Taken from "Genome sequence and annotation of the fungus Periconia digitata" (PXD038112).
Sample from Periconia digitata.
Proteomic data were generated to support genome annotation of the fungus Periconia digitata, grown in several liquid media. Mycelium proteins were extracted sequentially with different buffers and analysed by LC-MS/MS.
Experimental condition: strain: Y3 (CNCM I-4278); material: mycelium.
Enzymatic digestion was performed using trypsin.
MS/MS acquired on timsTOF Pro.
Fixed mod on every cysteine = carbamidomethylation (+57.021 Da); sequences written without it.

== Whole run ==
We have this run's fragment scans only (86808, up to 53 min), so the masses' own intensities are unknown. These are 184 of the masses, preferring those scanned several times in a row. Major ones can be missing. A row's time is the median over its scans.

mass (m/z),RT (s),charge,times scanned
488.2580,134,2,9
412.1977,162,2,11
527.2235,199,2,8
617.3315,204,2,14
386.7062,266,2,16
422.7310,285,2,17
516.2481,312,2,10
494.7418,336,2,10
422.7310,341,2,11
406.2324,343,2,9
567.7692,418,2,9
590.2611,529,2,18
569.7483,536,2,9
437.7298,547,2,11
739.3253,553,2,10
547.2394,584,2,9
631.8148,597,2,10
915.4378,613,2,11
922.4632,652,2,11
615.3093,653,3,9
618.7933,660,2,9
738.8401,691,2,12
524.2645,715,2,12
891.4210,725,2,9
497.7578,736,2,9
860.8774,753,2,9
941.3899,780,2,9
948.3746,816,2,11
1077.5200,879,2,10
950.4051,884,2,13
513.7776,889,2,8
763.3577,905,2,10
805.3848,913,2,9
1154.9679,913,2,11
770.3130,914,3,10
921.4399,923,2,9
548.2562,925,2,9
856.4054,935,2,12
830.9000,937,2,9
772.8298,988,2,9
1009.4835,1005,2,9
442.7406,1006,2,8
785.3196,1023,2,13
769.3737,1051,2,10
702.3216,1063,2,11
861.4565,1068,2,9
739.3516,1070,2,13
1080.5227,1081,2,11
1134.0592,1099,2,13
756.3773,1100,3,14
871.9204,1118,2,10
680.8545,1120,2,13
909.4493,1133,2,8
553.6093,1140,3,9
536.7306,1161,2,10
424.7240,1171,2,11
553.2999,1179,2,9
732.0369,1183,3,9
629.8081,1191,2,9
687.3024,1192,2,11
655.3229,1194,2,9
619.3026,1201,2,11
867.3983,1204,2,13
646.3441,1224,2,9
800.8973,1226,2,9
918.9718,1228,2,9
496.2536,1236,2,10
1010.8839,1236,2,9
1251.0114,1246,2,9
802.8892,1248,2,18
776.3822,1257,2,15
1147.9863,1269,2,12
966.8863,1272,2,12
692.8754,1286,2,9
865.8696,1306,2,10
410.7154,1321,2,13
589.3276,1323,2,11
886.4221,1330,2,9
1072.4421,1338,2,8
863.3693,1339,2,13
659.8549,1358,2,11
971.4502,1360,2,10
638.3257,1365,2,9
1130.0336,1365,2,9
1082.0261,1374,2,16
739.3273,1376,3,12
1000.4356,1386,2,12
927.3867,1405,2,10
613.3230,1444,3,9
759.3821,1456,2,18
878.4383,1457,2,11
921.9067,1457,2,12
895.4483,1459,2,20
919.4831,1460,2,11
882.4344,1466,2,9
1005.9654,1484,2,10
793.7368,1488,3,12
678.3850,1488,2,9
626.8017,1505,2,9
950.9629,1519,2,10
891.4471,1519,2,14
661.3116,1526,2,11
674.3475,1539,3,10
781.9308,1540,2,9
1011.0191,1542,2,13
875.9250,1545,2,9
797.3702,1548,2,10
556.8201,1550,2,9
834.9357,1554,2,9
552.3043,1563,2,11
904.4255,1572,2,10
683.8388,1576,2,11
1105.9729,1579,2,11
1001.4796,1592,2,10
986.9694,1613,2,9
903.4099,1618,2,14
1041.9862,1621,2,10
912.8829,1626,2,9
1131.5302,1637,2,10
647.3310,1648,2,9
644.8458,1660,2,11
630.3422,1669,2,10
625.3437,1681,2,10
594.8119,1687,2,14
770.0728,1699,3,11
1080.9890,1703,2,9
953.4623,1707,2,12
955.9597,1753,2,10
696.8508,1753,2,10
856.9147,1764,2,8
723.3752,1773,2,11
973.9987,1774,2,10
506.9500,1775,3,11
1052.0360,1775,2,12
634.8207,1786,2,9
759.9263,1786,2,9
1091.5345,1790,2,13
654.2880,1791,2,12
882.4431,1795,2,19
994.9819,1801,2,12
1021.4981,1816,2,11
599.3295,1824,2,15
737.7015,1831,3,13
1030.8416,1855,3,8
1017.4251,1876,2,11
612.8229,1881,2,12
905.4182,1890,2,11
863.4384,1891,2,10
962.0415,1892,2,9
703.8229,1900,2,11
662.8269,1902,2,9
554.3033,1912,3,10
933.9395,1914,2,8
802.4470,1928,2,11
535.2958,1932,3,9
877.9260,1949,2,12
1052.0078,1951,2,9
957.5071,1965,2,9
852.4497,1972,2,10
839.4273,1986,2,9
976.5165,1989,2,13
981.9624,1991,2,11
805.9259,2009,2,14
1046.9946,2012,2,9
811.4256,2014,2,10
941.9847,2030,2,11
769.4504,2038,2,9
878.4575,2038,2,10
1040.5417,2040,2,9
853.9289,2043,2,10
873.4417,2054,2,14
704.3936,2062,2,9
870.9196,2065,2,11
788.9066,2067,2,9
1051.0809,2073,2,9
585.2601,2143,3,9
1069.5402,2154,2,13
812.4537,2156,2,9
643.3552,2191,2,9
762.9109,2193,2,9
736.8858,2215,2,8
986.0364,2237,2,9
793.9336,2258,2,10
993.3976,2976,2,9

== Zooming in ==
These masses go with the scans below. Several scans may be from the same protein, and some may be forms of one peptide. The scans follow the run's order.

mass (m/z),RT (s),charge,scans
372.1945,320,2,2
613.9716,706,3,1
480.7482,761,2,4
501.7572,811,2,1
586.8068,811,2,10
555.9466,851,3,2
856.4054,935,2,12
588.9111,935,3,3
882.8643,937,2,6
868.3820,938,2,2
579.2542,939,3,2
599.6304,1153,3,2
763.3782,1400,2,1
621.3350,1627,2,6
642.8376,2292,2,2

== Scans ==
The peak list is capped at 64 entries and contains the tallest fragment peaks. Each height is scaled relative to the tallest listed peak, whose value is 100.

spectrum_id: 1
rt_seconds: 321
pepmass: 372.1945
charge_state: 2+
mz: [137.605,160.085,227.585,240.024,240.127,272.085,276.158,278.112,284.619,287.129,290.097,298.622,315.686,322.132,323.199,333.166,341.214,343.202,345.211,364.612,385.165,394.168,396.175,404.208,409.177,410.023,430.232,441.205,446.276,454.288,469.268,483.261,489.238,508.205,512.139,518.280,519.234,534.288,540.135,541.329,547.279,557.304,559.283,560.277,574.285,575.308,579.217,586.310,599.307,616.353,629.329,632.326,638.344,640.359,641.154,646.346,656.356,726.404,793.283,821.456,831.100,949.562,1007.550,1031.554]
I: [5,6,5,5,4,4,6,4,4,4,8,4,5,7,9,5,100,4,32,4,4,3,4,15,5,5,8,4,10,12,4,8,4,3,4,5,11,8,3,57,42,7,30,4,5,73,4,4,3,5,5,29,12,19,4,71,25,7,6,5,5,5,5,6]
Assignment: SDSLPPK
P(correct): 50%
Source protein: AMP-activated protein kinase glycogen-binding domain-containing protein (PDIGIT_LOCUS15635, A0A9W4USU9), if the peptide is right
Ions assigned: y3 = 341.214 | y5 = 541.329 | y6 = 656.356 | y6-H2O = 638.344 | b3 = 290.097 | b3-H2O = 272.085 | b4-H2O = 385.165

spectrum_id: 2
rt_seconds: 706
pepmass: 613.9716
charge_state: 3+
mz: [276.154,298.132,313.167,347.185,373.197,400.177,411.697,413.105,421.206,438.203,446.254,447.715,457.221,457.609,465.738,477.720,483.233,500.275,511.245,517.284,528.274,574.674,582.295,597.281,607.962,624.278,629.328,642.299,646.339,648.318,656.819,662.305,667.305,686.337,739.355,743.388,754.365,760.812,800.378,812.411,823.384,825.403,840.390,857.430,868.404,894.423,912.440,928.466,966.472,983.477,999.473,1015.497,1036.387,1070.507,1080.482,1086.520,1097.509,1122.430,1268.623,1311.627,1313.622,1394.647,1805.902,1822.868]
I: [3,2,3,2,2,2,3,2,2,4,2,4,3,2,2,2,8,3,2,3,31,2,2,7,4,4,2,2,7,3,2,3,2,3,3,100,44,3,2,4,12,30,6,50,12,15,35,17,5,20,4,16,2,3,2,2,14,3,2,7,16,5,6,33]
Assignment: KEAGAAPEASANPEAVAEK
P(correct): 99%
Source protein: AMP-activated protein kinase glycogen-binding domain-containing protein (PDIGIT_LOCUS15635, A0A9W4USU9)
Ions assigned: y7 = 743.388 | y8 = 857.430 | b8 = 754.365 | b10 = 912.440 | b6 = 528.274 | b9 = 825.403 | b11 = 983.477 | y9 = 928.466 | y10 = 1015.497 | b10-H2O = 894.423 | b12 = 1097.509 | b11-H2O++ = 483.233 | y6 = 646.339 | internal-PEAVAE = 597.281 | b15 = 1394.647 | b10-H2O++ = 447.715 | prec-H2O+++ = 607.962 | b14++ = 662.305 | y2 = 276.154 | b7++ = 313.167 | y4 = 446.254 | y13++ = 656.819 | y3 = 347.185 | b12-NH3 = 1080.482 | b6-NH3 = 511.245

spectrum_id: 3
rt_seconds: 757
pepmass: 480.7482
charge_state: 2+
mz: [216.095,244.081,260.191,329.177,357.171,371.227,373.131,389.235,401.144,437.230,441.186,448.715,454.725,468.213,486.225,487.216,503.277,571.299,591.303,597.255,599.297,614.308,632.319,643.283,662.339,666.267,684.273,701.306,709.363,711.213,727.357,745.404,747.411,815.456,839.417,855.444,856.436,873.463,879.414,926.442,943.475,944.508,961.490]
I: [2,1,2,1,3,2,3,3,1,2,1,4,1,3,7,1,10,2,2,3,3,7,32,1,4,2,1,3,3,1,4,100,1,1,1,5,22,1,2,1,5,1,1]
Assignment: SQLENELK
P(correct): 99%
Source protein: AMP-activated protein kinase glycogen-binding domain-containing protein (PDIGIT_LOCUS15635, A0A9W4USU9)
Ions assigned: y6 = 745.404 | y5 = 632.319 | y7-NH3 = 856.436 | y4 = 503.277 | y5-H2O = 614.308 | y7-H2O = 855.444 | b6 = 701.306 | y3 = 389.235 | internal-ENE = 373.131 | internal-LEN = 357.171 | b2 = 216.095 | y2 = 260.191 | y3-H2O = 371.227 | y7++ = 437.230 | b6-NH3 = 684.273 | b3 = 329.177 | y7 = 873.463 | b4-NH3 = 441.186

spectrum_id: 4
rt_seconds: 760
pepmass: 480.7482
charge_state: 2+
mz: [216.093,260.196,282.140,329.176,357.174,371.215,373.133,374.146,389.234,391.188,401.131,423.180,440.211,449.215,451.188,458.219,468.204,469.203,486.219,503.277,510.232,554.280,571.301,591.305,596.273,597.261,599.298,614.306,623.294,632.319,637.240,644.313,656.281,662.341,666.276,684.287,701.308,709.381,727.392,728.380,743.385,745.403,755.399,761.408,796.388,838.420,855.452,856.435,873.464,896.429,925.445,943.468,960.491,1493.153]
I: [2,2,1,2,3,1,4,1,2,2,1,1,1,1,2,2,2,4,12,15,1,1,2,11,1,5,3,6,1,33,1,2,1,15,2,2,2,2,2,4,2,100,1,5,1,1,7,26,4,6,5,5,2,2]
The same precursor as scan 3 and at about the same time. Recurring here: that scan's b3, b6, y2, y3, y4, y5, y6 and y7.
Assignment: SQLENELK
P(correct): 99%
Source protein: AMP-activated protein kinase glycogen-binding domain-containing protein (PDIGIT_LOCUS15635, A0A9W4USU9)
Ions assigned: y6 = 745.403 | y5 = 632.319 | y7-NH3 = 856.435 | y4 = 503.277 | y7-H2O = 855.452 | y5-H2O = 614.306 | y6-NH3 = 728.380 | internal-ENE = 373.133 | y7 = 873.464 | internal-LEN = 357.174 | b2 = 216.093 | prec = 960.491 | y2 = 260.196 | b6 = 701.308 | y3 = 389.234 | b3 = 329.176 | b4 = 458.219 | b6-NH3 = 684.287 | y6-H2O = 727.392 | b4-H2O = 440.211 | b7-H2O = 796.388
Another precursor seems to contribute: EAVASITDR, charge 2, m/z 481.25; its peaks: y3 = 391.188 | b6 = 571.301 | y5 = 591.305 | y6 = 662.341 | y7 = 761.408

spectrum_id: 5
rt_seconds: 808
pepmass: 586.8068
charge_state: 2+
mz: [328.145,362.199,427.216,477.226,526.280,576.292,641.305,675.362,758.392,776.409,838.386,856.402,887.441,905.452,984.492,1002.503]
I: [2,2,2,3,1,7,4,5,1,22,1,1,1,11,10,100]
Assignment: AVPETVVDSQK
P(correct): 99%
Source protein: AMP-activated protein kinase glycogen-binding domain-containing protein (PDIGIT_LOCUS15635, A0A9W4USU9)
Ions assigned: y9 = 1002.503 | y7 = 776.409 | y8 = 905.452 | y9-H2O = 984.492 | y5 = 576.292 | y6 = 675.362 | internal-PETVVD = 641.305 | y4 = 477.226 | y3 = 362.199 | internal-PET = 328.145 | internal-VPET = 427.216 | internal-PETVV = 526.280 | y8-H2O = 887.441 | y7-H2O = 758.392

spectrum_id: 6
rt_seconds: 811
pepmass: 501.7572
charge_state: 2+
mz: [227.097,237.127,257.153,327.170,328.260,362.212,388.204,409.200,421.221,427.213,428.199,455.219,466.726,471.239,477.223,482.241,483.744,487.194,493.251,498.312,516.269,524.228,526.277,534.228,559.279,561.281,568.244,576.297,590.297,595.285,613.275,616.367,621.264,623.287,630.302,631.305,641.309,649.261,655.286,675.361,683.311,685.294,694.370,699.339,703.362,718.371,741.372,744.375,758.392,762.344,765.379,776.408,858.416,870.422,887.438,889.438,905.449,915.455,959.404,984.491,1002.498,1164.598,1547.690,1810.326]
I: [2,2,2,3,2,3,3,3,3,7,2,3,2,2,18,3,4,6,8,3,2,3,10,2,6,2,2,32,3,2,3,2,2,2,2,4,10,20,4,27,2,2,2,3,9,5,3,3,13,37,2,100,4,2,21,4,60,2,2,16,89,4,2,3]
Relative to scan 5, this peptide measures about 170.10 Da lighter. Shared peaks include scan 5's y4, y5, y6, y7 and y8.
Assignment: PETVVDSQK
P(correct): 99%
Source protein: AMP-activated protein kinase glycogen-binding domain-containing protein (PDIGIT_LOCUS15635, A0A9W4USU9)
Ions assigned: y7 = 776.408 | prec = 1002.498 | y8 = 905.449 | y5 = 576.297 | y6 = 675.361 | y8-H2O = 887.438 | y4 = 477.223 | y7-H2O = 758.392 | b6 = 641.309 | b5 = 526.277 | b4 = 427.213 | b4-H2O = 409.200 | b2 = 227.097 | b6-H2O = 623.287

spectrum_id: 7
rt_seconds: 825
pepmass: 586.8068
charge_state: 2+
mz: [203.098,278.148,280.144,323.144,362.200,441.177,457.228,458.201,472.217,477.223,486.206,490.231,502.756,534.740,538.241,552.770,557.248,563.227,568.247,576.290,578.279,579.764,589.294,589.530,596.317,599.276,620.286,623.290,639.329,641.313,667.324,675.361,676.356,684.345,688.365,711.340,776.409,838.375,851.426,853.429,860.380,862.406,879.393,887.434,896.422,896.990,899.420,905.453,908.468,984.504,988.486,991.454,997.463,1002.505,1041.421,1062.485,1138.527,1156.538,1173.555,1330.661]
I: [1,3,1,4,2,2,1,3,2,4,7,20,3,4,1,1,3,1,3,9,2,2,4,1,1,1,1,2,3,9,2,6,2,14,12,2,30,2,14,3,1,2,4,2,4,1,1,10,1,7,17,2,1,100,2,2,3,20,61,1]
The same precursor as scan 5 and at about the same time. Shared peaks include that scan's y3, y4, y5, y6, y7, y8 and y9.
Assignment: AVPETVVDSQK
P(correct): 99%
Source protein: AMP-activated protein kinase glycogen-binding domain-containing protein (PDIGIT_LOCUS15635, A0A9W4USU9)
Ions assigned: y9 = 1002.505 | y7 = 776.409 | y8 = 905.453 | internal-PETVVD = 641.313 | y5 = 576.290 | y9-H2O = 984.504 | y6 = 675.361 | y4 = 477.223 | y3 = 362.200 | y8-H2O = 887.434 | y5-NH3++ = 280.144

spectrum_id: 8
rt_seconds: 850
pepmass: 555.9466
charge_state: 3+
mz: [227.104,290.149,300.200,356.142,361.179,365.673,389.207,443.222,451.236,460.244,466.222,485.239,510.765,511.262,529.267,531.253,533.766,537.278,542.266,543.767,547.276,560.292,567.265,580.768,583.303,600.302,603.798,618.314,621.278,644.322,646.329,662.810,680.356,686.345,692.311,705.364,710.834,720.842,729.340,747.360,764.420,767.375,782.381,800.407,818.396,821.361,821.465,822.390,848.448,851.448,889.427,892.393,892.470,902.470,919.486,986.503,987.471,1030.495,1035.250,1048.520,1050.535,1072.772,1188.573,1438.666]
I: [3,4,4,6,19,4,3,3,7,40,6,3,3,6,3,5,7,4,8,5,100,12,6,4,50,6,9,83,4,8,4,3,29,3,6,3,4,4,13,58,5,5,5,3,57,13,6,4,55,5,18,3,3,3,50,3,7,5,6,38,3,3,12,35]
Assignment: KVPEEPPAAEASVADR
P(correct): 99%
Source protein: AMP-activated protein kinase glycogen-binding domain-containing protein (PDIGIT_LOCUS15635, A0A9W4USU9)
Ions assigned: y5 = 547.276 | y6 = 618.314 | y7 = 747.360 | y8 = 818.396 | b8 = 848.448 | b9 = 919.486 | b5 = 583.303 | y4 = 460.244 | b10 = 1048.520 | y14 = 1438.666 | b6 = 680.356 | y3 = 361.179 | y9 = 889.427 | y7-H2O = 729.340 | b12-H2O = 1188.573 | b11++ = 560.292 | b12++ = 603.798 | y11++ = 542.266 | b13-H2O++ = 644.322 | b9-H2O++ = 451.236 | y11-NH3++ = 533.766 | internal-PPAAE = 466.222 | internal-PEE = 356.142 | y6-H2O = 600.302 | b10-H2O = 1030.495 | y7-NH3++ = 365.673 | y2 = 290.149 | internal-PEEPPA = 621.278 | y14-H2O++ = 710.834 | y10 = 986.503 | y4-NH3 = 443.222 | y5-H2O = 529.267 | b9-NH3 = 902.470 | y10-NH3++ = 485.239 | b7++ = 389.207 | y13-NH3++ = 662.810

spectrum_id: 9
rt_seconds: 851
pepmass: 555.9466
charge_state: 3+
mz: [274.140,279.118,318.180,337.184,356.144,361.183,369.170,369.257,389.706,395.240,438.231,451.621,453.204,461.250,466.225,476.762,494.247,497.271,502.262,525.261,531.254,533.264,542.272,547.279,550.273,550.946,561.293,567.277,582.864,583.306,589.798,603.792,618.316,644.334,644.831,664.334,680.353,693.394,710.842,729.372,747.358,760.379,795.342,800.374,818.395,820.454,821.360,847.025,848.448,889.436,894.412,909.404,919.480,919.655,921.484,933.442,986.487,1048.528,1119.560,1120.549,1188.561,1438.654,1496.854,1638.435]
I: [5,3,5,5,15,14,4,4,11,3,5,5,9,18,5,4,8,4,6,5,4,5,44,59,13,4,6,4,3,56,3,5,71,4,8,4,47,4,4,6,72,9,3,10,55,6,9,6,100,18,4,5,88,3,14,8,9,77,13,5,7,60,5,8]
Same precursor as scan 8 and at about the same time. Recurring here: scan 8's y5, y6, y7, y8, y9, y10, y11++ and y14.
Assignment: KVPEEPPAAEASVADR
P(correct): 99%
Source protein: AMP-activated protein kinase glycogen-binding domain-containing protein (PDIGIT_LOCUS15635, A0A9W4USU9)
Ions assigned: b8 = 848.448 | b9 = 919.480 | b10 = 1048.528 | y7 = 747.358 | y6 = 618.316 | y14 = 1438.654 | y5 = 547.279 | b5 = 583.306 | y8 = 818.395 | b6 = 680.353 | y11++ = 542.272 | y9 = 889.436 | internal-PEE = 356.144 | y3 = 361.183 | prec-NH3+++ = 550.273 | b11 = 1119.560 | y8-H2O = 800.374 | y10 = 986.487 | b7-NH3 = 760.379 | b13-NH3++ = 644.831 | b12-H2O = 1188.561 | a8 = 820.454 | b12++ = 603.792 | y11-H2O++ = 533.264 | internal-PPAAE = 466.225 | y5++ = 274.140 | internal-PPAA = 337.184 | y14-H2O++ = 710.842 | b13-H2O++ = 644.334

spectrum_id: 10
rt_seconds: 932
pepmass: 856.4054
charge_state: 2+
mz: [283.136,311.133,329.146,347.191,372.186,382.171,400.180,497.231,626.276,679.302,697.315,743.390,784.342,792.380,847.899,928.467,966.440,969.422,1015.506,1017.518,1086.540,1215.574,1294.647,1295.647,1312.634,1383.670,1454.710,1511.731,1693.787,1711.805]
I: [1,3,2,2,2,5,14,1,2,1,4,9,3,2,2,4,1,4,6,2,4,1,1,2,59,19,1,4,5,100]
Against scan 2, the neutral mass is about 128.10 Da lighter. The peaks in common include scan 2's y3, y7, y9 and y10. Shifted by that mass: that scan's b6 to 400.180 (b5 here), b8 to 626.276 (b7 here), b9 to 697.315 (b8 here), b10 to 784.342 (b9 here), b12 to 969.422 (b11 here).
Assignment: EAGAAPEASANPEAVAEK
P(correct): 99%
Source protein: AMP-activated protein kinase glycogen-binding domain-containing protein (PDIGIT_LOCUS15635, A0A9W4USU9)
Ions assigned: prec = 1711.805 | y13 = 1312.634 | y14 = 1383.670 | b5 = 400.180 | y7 = 743.390 | y10 = 1015.506 | b5-H2O = 382.171 | y11 = 1086.540 | b11 = 969.422 | y16 = 1511.731 | b8 = 697.315 | y9 = 928.467 | b4-H2O = 311.133 | b9 = 784.342 | a5 = 372.186 | b7 = 626.276 | y3 = 347.191 | b4 = 329.146 | prec-NH3++ = 847.899 | y12 = 1215.574 | y15 = 1454.710 | b8-H2O = 679.302 | b6 = 497.231

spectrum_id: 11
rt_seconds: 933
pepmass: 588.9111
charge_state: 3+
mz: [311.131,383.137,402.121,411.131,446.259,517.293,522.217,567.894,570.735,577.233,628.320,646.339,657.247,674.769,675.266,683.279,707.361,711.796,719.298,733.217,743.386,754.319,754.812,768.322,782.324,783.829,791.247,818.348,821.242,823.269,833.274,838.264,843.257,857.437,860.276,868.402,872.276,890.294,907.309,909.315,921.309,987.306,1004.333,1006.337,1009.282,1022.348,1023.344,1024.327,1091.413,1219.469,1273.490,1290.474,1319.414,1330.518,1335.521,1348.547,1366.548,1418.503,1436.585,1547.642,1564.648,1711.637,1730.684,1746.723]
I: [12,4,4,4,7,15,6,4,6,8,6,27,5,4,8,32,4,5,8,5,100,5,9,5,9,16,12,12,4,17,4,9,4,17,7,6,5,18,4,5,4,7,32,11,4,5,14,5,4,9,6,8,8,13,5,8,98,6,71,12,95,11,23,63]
Relative to scan 10, this peptide measures about 52.92 Da heavier. The peaks in common include that scan's y7. Moved by the same mass: that scan's b11 to 1022.348, y14 to 1436.585, y16 to 1564.648.
Assignment: EAGAAPEASANPEAVAEK with an iron(III) ion in place of three protons (+52.911 Da); the site is not settled
P(correct): 90%
Source protein: AMP-activated protein kinase glycogen-binding domain-containing protein (PDIGIT_LOCUS15635, A0A9W4USU9)
Ions assigned: y7 = 743.386 | y16 = 1564.648 | y14 = 1436.585 | b11-H2O = 1004.333 | y13++ = 683.279 | y6 = 646.339 | b10-H2O = 890.294 | y8 = 857.437 | y5 = 517.293 | b4-H2O = 311.131 | y17++ = 818.348 | y16-NH3 = 1547.642 | y13-NH3 = 1348.547 | y4 = 446.259 | y16+++ = 522.217 | y6-H2O = 628.320 | b11 = 1022.348 | y15++ = 754.319 | y13-NH3++ = 674.769

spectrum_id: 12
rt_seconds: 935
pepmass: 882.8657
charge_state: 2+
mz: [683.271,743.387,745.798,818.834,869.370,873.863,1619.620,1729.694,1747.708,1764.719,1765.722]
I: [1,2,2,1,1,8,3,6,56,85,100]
Assignment: EAGAAPEASANPEAVAEK + an iron(III) ion in place of three protons (+52.911 Da) (site open)
P(correct): 40%
Source protein: AMP-activated protein kinase glycogen-binding domain-containing protein (PDIGIT_LOCUS15635, A0A9W4USU9), if the peptide is right
Ions assigned: prec M+1 = 1765.722 | prec = 1764.719 | prec-H2O++ = 873.863 | y15-NH3++ = 745.798 | y7 = 743.387 | y13++ = 683.271

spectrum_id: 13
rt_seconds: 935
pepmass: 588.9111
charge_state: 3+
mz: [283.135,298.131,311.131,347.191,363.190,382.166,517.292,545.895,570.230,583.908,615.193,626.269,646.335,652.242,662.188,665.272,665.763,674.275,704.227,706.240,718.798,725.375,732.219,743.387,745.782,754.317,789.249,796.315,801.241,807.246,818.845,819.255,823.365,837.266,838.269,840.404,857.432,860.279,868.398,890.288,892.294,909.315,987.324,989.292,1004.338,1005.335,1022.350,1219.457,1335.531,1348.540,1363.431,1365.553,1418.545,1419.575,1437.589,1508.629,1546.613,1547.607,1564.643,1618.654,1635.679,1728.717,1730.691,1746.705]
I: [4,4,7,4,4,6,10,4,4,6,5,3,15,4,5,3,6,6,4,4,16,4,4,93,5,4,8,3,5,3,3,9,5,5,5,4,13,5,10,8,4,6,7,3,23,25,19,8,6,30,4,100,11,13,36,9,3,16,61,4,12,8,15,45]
Same neutral mass and time as scan 11, whose b11, y5, y6, y7, y8, y15++ and y16 recur. So this is probably the same peptide, though this scan can't settle it alone.
Assignment: not identified

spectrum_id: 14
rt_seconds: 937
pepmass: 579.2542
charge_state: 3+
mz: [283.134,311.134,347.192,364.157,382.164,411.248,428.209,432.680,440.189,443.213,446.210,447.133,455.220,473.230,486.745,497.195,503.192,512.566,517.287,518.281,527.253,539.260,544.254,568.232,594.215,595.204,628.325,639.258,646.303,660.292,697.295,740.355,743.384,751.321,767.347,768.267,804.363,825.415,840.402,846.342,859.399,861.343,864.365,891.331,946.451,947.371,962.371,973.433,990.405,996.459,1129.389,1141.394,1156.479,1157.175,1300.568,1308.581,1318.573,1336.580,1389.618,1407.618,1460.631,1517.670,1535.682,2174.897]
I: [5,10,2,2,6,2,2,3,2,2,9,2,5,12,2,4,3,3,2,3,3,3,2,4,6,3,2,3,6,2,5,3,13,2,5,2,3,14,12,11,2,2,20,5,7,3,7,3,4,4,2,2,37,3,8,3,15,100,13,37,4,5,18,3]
Assignment: EAGAAPEASANPEAVAEK, carrying an aluminium ion in place of three protons (+23.958 Da) at an undetermined site
P(correct): 40%
Source protein: AMP-activated protein kinase glycogen-binding domain-containing protein (PDIGIT_LOCUS15635, A0A9W4USU9), if the peptide is right
Ions assigned: y13 = 1336.580 | y14 = 1407.618 | y16 = 1535.682 | y13-H2O = 1318.573 | y7 = 743.384 | y14-H2O = 1389.618 | y8-NH3 = 840.402 | b4-H2O = 311.134 | b5-H2O = 382.164 | y16-H2O = 1517.670 | b16 = 1460.631 | y16+++ = 512.566 | y6-H2O = 628.325 | y13-NH3++ = 660.292 | b10-H2O = 861.343 | y3 = 347.192 | y5 = 517.287

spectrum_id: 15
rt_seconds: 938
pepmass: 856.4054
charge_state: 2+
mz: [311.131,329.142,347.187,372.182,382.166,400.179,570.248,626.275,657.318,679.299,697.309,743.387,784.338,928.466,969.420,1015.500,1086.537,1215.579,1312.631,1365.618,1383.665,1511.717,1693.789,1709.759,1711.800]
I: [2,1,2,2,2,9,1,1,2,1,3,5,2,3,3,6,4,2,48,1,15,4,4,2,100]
Same precursor as scan 10 and at about the same time. Shared peaks include scan 10's y7, y9, y10, y11, y12, y13, y14 and y16.
Assignment: EAGAAPEASANPEAVAEK
P(correct): 99%
Source protein: AMP-activated protein kinase glycogen-binding domain-containing protein (PDIGIT_LOCUS15635, A0A9W4USU9)
Ions assigned: prec = 1711.800 | y13 = 1312.631 | y14 = 1383.665 | b5 = 400.179 | y10 = 1015.500 | y7 = 743.387 | y11 = 1086.537 | y16 = 1511.717 | b8 = 697.309 | y9 = 928.466 | b11 = 969.420 | b5-H2O = 382.166 | b4-H2O = 311.131 | a5 = 372.182 | y12 = 1215.579 | b9 = 784.338 | y3 = 347.187 | b4 = 329.142 | b7 = 626.275 | b15 = 1365.618 | internal-PEASAN = 570.248 | b8-H2O = 679.299

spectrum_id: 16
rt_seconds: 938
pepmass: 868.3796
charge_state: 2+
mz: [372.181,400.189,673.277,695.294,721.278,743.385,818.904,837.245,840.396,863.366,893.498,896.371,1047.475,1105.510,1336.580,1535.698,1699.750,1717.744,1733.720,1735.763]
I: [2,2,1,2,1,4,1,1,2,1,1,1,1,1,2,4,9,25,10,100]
Assignment: EAGAAPEASANPEAVAEK + an aluminium ion in place of three protons (+23.958 Da) (site open)
P(correct): 40%
Source protein: AMP-activated protein kinase glycogen-binding domain-containing protein (PDIGIT_LOCUS15635, A0A9W4USU9), if the peptide is right
Ions assigned: y16 = 1535.698 | y7 = 743.385 | y13 = 1336.580 | y8-NH3 = 840.396 | b5 = 400.189 | b8 = 721.278

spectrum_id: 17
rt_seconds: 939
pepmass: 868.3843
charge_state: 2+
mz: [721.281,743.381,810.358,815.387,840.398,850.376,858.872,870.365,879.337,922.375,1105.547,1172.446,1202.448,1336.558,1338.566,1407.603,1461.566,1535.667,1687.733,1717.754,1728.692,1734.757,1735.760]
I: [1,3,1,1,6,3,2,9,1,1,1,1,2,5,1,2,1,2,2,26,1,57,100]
Assignment: EAGAAPEASANPEAVAEK plus an aluminium ion in place of three protons (+23.958 Da), site not determined
P(correct): 40%
Source protein: AMP-activated protein kinase glycogen-binding domain-containing protein (PDIGIT_LOCUS15635, A0A9W4USU9), if the peptide is right
Ions assigned: prec = 1735.760 | y8-NH3 = 840.398 | y7 = 743.381 | y16 = 1535.667 | b13-NH3 = 1202.448 | b10 = 879.337 | b8 = 721.281

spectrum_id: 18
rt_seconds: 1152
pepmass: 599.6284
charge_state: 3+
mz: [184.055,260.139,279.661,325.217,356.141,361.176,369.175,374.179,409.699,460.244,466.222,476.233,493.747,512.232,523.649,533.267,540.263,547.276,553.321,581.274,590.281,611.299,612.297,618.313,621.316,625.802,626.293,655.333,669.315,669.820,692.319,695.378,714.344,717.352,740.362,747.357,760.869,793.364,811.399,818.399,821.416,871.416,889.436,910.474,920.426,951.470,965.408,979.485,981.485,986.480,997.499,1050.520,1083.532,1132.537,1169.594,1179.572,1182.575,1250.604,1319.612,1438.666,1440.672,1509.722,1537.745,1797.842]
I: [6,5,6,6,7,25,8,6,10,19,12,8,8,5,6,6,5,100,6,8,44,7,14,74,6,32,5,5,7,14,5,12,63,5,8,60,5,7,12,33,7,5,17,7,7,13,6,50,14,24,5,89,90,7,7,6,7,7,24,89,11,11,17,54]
Compared with scan 8, this peptide measures about 131.05 Da heavier. The peaks in common include scan 8's y3, y4, y5, y6, y7, y8, y9 and y14. Moved by the same mass: that scan's b5 to 714.344 (b6 here), b6 to 811.399 (b7 here), b8 to 979.485 (b9 here), b9 to 1050.520 (b10 here), b10 to 1179.572 (b11 here).
Assignment: MKVPEEPPAAEASVADR
P(correct): 99%
Source protein: AMP-activated protein kinase glycogen-binding domain-containing protein (PDIGIT_LOCUS15635, A0A9W4USU9)
Ions assigned: y5 = 547.276 | y11 = 1083.532 | b10 = 1050.520 | y14 = 1438.666 | y6 = 618.313 | b6 = 714.344 | y7 = 747.357 | b9 = 979.485 | b11++ = 590.281 | y8 = 818.399 | b12++ = 625.802 | y3 = 361.176 | y10 = 986.480 | b13-H2O = 1319.612 | y4 = 460.244 | y15 = 1537.745 | y9 = 889.436 | internal-PPAAE = 466.222 | b7 = 811.399 | y8++ = 409.699 | b11-H2O++ = 581.274 | internal-PAAE = 369.175 | y10++ = 493.747 | b12 = 1250.604 | internal-PEE = 356.141 | b13++ = 669.315 | y7++ = 374.179 | y11-H2O++ = 533.267 | b11 = 1179.572 | b2 = 260.139 | y15-NH3++ = 760.869 | y9-H2O = 871.416

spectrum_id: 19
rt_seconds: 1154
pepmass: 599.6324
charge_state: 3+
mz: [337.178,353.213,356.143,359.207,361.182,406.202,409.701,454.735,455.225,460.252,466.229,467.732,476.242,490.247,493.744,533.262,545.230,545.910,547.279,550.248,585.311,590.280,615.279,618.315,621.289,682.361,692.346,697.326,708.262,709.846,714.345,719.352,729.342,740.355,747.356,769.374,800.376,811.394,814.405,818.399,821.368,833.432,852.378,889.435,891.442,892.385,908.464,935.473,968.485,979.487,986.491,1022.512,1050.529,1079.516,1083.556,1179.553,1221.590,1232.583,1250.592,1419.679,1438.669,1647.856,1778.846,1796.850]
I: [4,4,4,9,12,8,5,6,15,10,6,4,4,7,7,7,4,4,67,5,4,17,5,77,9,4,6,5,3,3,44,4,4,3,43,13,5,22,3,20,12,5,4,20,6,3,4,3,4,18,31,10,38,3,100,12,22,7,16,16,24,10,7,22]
Same precursor as scan 18 and at about the same time. Shared peaks include that scan's y7, y8, y8++, y9, y10, y10++, y11 and y14.
Assignment: MKVPEEPPAAEASVADR
P(correct): 99%
Source protein: AMP-activated protein kinase glycogen-binding domain-containing protein (PDIGIT_LOCUS15635, A0A9W4USU9)
Ions assigned: y11 = 1083.556 | y6 = 618.315 | y5 = 547.279 | b6 = 714.345 | y7 = 747.356 | b10 = 1050.529 | y10 = 986.491 | y14 = 1438.669 | b7 = 811.394 | y8 = 818.399 | y9 = 889.435 | b9 = 979.487 | b11++ = 590.280 | b14-NH3 = 1419.679 | b12 = 1250.592 | y15++ = 769.374 | y3 = 361.182 | b11 = 1179.553 | y16-H2O = 1647.856 | y4 = 460.252 | b3 = 359.207 | internal-PEEPPA = 621.289 | b7++ = 406.202 | y10++ = 493.744 | b12-H2O = 1232.583 | b9++ = 490.247 | y11-H2O++ = 533.262 | internal-PPAAE = 466.229 | b8-NH3 = 891.442 | b8++ = 454.735 | y16++ = 833.432 | y8-H2O = 800.376 | b6-NH3 = 697.326 | y8++ = 409.701 | internal-PEEPP = 550.248 | y7-H2O = 729.342 | b5 = 585.311 | y10-H2O = 968.485 | b8 = 908.464 | internal-PEE = 356.143 | b14-H2O++ = 709.846

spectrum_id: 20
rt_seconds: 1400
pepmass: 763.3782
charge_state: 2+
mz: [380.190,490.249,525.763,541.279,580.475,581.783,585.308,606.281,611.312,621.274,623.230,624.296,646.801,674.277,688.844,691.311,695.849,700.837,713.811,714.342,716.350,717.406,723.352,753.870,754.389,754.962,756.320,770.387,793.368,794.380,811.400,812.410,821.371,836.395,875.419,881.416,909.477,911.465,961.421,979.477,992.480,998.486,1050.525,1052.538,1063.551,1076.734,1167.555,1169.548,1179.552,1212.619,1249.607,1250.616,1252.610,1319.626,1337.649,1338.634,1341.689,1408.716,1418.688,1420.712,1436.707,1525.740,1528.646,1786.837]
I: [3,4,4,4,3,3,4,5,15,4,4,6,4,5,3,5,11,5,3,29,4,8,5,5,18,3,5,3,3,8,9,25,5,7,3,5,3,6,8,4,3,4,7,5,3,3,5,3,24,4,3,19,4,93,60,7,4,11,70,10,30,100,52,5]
Compared with scan 18, the neutral mass is about 271.12 Da lighter. Shared peaks include that scan's b6, b7, b9, b10, b11 and b12. Shifted by that mass, divided by the ion's charge: scan 18's b12++ to 490.249 (b9++ here), y11 to 812.410 (y9 here), y14 to 1167.555 (y12 here).
Assignment: MKVPEEPPAAEASVA
P(correct): 99%
Source protein: AMP-activated protein kinase glycogen-binding domain-containing protein (PDIGIT_LOCUS15635, A0A9W4USU9)
Ions assigned: b13-H2O = 1319.626 | b14-H2O = 1418.688 | b13 = 1337.649 | b14 = 1436.707 | b6 = 714.342 | y9 = 812.410 | b11 = 1179.552 | b12 = 1250.616 | prec-H2O++ = 754.389 | a14 = 1408.716 | b7 = 811.400 | b7-NH3 = 794.380 | b10 = 1050.525 | y12 = 1167.555 | b10++ = 525.763 | b9 = 979.477 | b9++ = 490.249 | b5 = 585.308 | y14-H2O++ = 688.844 | b11-NH3++ = 581.783

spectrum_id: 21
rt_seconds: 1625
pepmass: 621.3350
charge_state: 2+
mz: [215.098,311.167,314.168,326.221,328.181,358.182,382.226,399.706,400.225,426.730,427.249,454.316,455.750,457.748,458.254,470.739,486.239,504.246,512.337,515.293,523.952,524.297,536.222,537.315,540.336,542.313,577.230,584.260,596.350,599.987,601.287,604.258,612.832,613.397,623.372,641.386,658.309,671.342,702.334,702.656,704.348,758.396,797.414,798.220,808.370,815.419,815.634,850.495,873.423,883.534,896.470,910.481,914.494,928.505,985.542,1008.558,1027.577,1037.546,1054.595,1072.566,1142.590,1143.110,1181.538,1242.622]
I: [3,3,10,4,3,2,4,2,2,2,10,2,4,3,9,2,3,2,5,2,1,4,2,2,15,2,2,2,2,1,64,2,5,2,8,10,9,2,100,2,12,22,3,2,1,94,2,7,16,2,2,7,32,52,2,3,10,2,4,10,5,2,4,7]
Assignment: VDVLLTPEAER
P(correct): 99%
Source protein: AMP-activated protein kinase glycogen-binding domain-containing protein (PDIGIT_LOCUS15635, A0A9W4USU9)
Ions assigned: y6 = 702.334 | y7 = 815.419 | y5 = 601.287 | y8 = 928.505 | b5 = 540.336 | y9 = 1027.577 | b6 = 641.386 | b3 = 314.168 | b4 = 427.249 | b6-H2O = 623.372 | y8-H2O = 910.481 | prec-NH3++ = 612.832 | y10 = 1142.590 | a5 = 512.337 | y8-H2O++ = 455.750 | y7-H2O = 797.414 | b2 = 215.098 | y4 = 504.246 | y5-NH3 = 584.260 | y7-NH3++ = 399.706

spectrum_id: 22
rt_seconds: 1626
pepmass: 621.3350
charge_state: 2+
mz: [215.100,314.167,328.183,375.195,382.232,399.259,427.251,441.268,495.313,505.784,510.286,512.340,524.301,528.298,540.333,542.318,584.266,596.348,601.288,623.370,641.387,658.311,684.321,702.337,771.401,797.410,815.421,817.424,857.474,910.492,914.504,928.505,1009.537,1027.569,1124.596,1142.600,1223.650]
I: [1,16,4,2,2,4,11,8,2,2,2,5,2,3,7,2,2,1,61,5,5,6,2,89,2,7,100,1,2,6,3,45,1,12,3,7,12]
The same precursor as scan 21 and at about the same time. Recurring here: that scan's b5, b6, y5, y6, y7, y8, y9 and y10.
Assignment: VDVLLTPEAER
P(correct): 99%
Source protein: AMP-activated protein kinase glycogen-binding domain-containing protein (PDIGIT_LOCUS15635, A0A9W4USU9)
Ions assigned: y7 = 815.421 | y6 = 702.337 | y5 = 601.288 | y8 = 928.505 | b3 = 314.167 | y9 = 1027.569 | b4 = 427.251 | internal-DVLL = 441.268 | y7-H2O = 797.410 | b5 = 540.333 | y10 = 1142.600 | y8-H2O = 910.492 | b6-H2O = 623.370 | a5 = 512.340 | b6 = 641.387 | a4 = 399.259 | internal-DVL = 328.183 | y10-H2O = 1124.596 | y3 = 375.195 | y6-H2O = 684.321 | y5-NH3 = 584.266 | y9-NH3++ = 505.784 | b2 = 215.100

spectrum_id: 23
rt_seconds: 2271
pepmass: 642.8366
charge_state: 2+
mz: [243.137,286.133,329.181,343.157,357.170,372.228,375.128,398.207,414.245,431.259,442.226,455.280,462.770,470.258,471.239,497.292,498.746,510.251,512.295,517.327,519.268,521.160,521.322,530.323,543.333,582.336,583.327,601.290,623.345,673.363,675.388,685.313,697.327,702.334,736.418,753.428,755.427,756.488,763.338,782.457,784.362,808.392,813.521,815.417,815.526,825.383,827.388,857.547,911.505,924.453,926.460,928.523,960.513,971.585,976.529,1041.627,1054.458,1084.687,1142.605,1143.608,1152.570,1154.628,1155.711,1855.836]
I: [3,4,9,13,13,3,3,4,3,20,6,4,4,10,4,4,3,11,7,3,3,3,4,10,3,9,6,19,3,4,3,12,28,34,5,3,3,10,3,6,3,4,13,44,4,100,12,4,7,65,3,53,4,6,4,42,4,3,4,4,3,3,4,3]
Relative to scan 21, the neutral mass is about 43.00 Da heavier. Shared peaks include that scan's y5, y6, y7, y8 and y10. Moved by the same mass: that scan's b3 to 357.170, b4 to 470.258.
Assignment: (carb)-VDVLLTPEAER
P(correct): 80%
Source protein: AMP-activated protein kinase glycogen-binding domain-containing protein (PDIGIT_LOCUS15635, A0A9W4USU9), if the peptide is right
Ions assigned: y8 = 928.523 | y7 = 815.417 | y6 = 702.334 | y5 = 601.290 | b3 = 357.170 | y6-NH3++ = 343.157 | y6-NH3 = 685.313 | b4 = 470.258 | a3 = 329.181 | y10 M+1 = 1143.608 | y10 = 1142.605

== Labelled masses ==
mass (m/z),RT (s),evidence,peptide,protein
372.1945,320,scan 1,SDSLPPK (uncertain),"AMP-activated protein kinase glycogen-binding domain-containing protein (A0A9W4USU9), if the peptide is right"
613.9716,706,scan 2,KEAGAAPEASANPEAVAEK,AMP-activated protein kinase glycogen-binding domain-containing protein (A0A9W4USU9)
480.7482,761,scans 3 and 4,SQLENELK,AMP-activated protein kinase glycogen-binding domain-containing protein (A0A9W4USU9)
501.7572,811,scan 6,PETVVDSQK,AMP-activated protein kinase glycogen-binding domain-containing protein (A0A9W4USU9)
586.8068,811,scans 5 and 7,AVPETVVDSQK,AMP-activated protein kinase glycogen-binding domain-containing protein (A0A9W4USU9)
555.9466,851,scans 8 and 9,KVPEEPPAAEASVADR,AMP-activated protein kinase glycogen-binding domain-containing protein (A0A9W4USU9)
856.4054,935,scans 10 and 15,EAGAAPEASANPEAVAEK,AMP-activated protein kinase glycogen-binding domain-containing protein (A0A9W4USU9)
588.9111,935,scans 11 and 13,"EAGAAPEASANPEAVAEK plus an iron(III) ion in place of three protons (+52.911 Da), site not determined",AMP-activated protein kinase glycogen-binding domain-containing protein (A0A9W4USU9)
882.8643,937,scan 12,EAGAAPEASANPEAVAEK with an iron(III) ion in place of three protons (+52.911 Da); the site is not settled (only a guess),"AMP-activated protein kinase glycogen-binding domain-containing protein (A0A9W4USU9), if the peptide is right"
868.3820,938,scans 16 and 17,EAGAAPEASANPEAVAEK with an aluminium ion in place of three protons (+23.958 Da) (unlocalised) (only a guess),"AMP-activated protein kinase glycogen-binding domain-containing protein (A0A9W4USU9), if the peptide is right"
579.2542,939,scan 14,EAGAAPEASANPEAVAEK with an aluminium ion in place of three protons (+23.958 Da); the site is not settled (only a guess),"AMP-activated protein kinase glycogen-binding domain-containing protein (A0A9W4USU9), if the peptide is right"
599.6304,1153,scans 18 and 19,MKVPEEPPAAEASVADR,AMP-activated protein kinase glycogen-binding domain-containing protein (A0A9W4USU9)
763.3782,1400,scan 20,MKVPEEPPAAEASVA,AMP-activated protein kinase glycogen-binding domain-containing protein (A0A9W4USU9)
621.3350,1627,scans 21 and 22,VDVLLTPEAER,AMP-activated protein kinase glycogen-binding domain-containing protein (A0A9W4USU9)
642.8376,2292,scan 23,(carb)-VDVLLTPEAER (uncertain),"AMP-activated protein kinase glycogen-binding domain-containing protein (A0A9W4USU9), if the peptide is right"

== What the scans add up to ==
- Scans 2, 3, 4, 5, 6, 7, 8, 9, 10, 11, 15, 18, 19, 20, 21 and 22: 9 peptides of AMP-activated protein kinase glycogen-binding domain-containing protein (PDIGIT_LOCUS15635, A0A9W4USU9). These scans cover residues 376-386 and 446-499 of its 845 residues. Scans 1, 12, 14, 16, 17 and 23 may belong here too.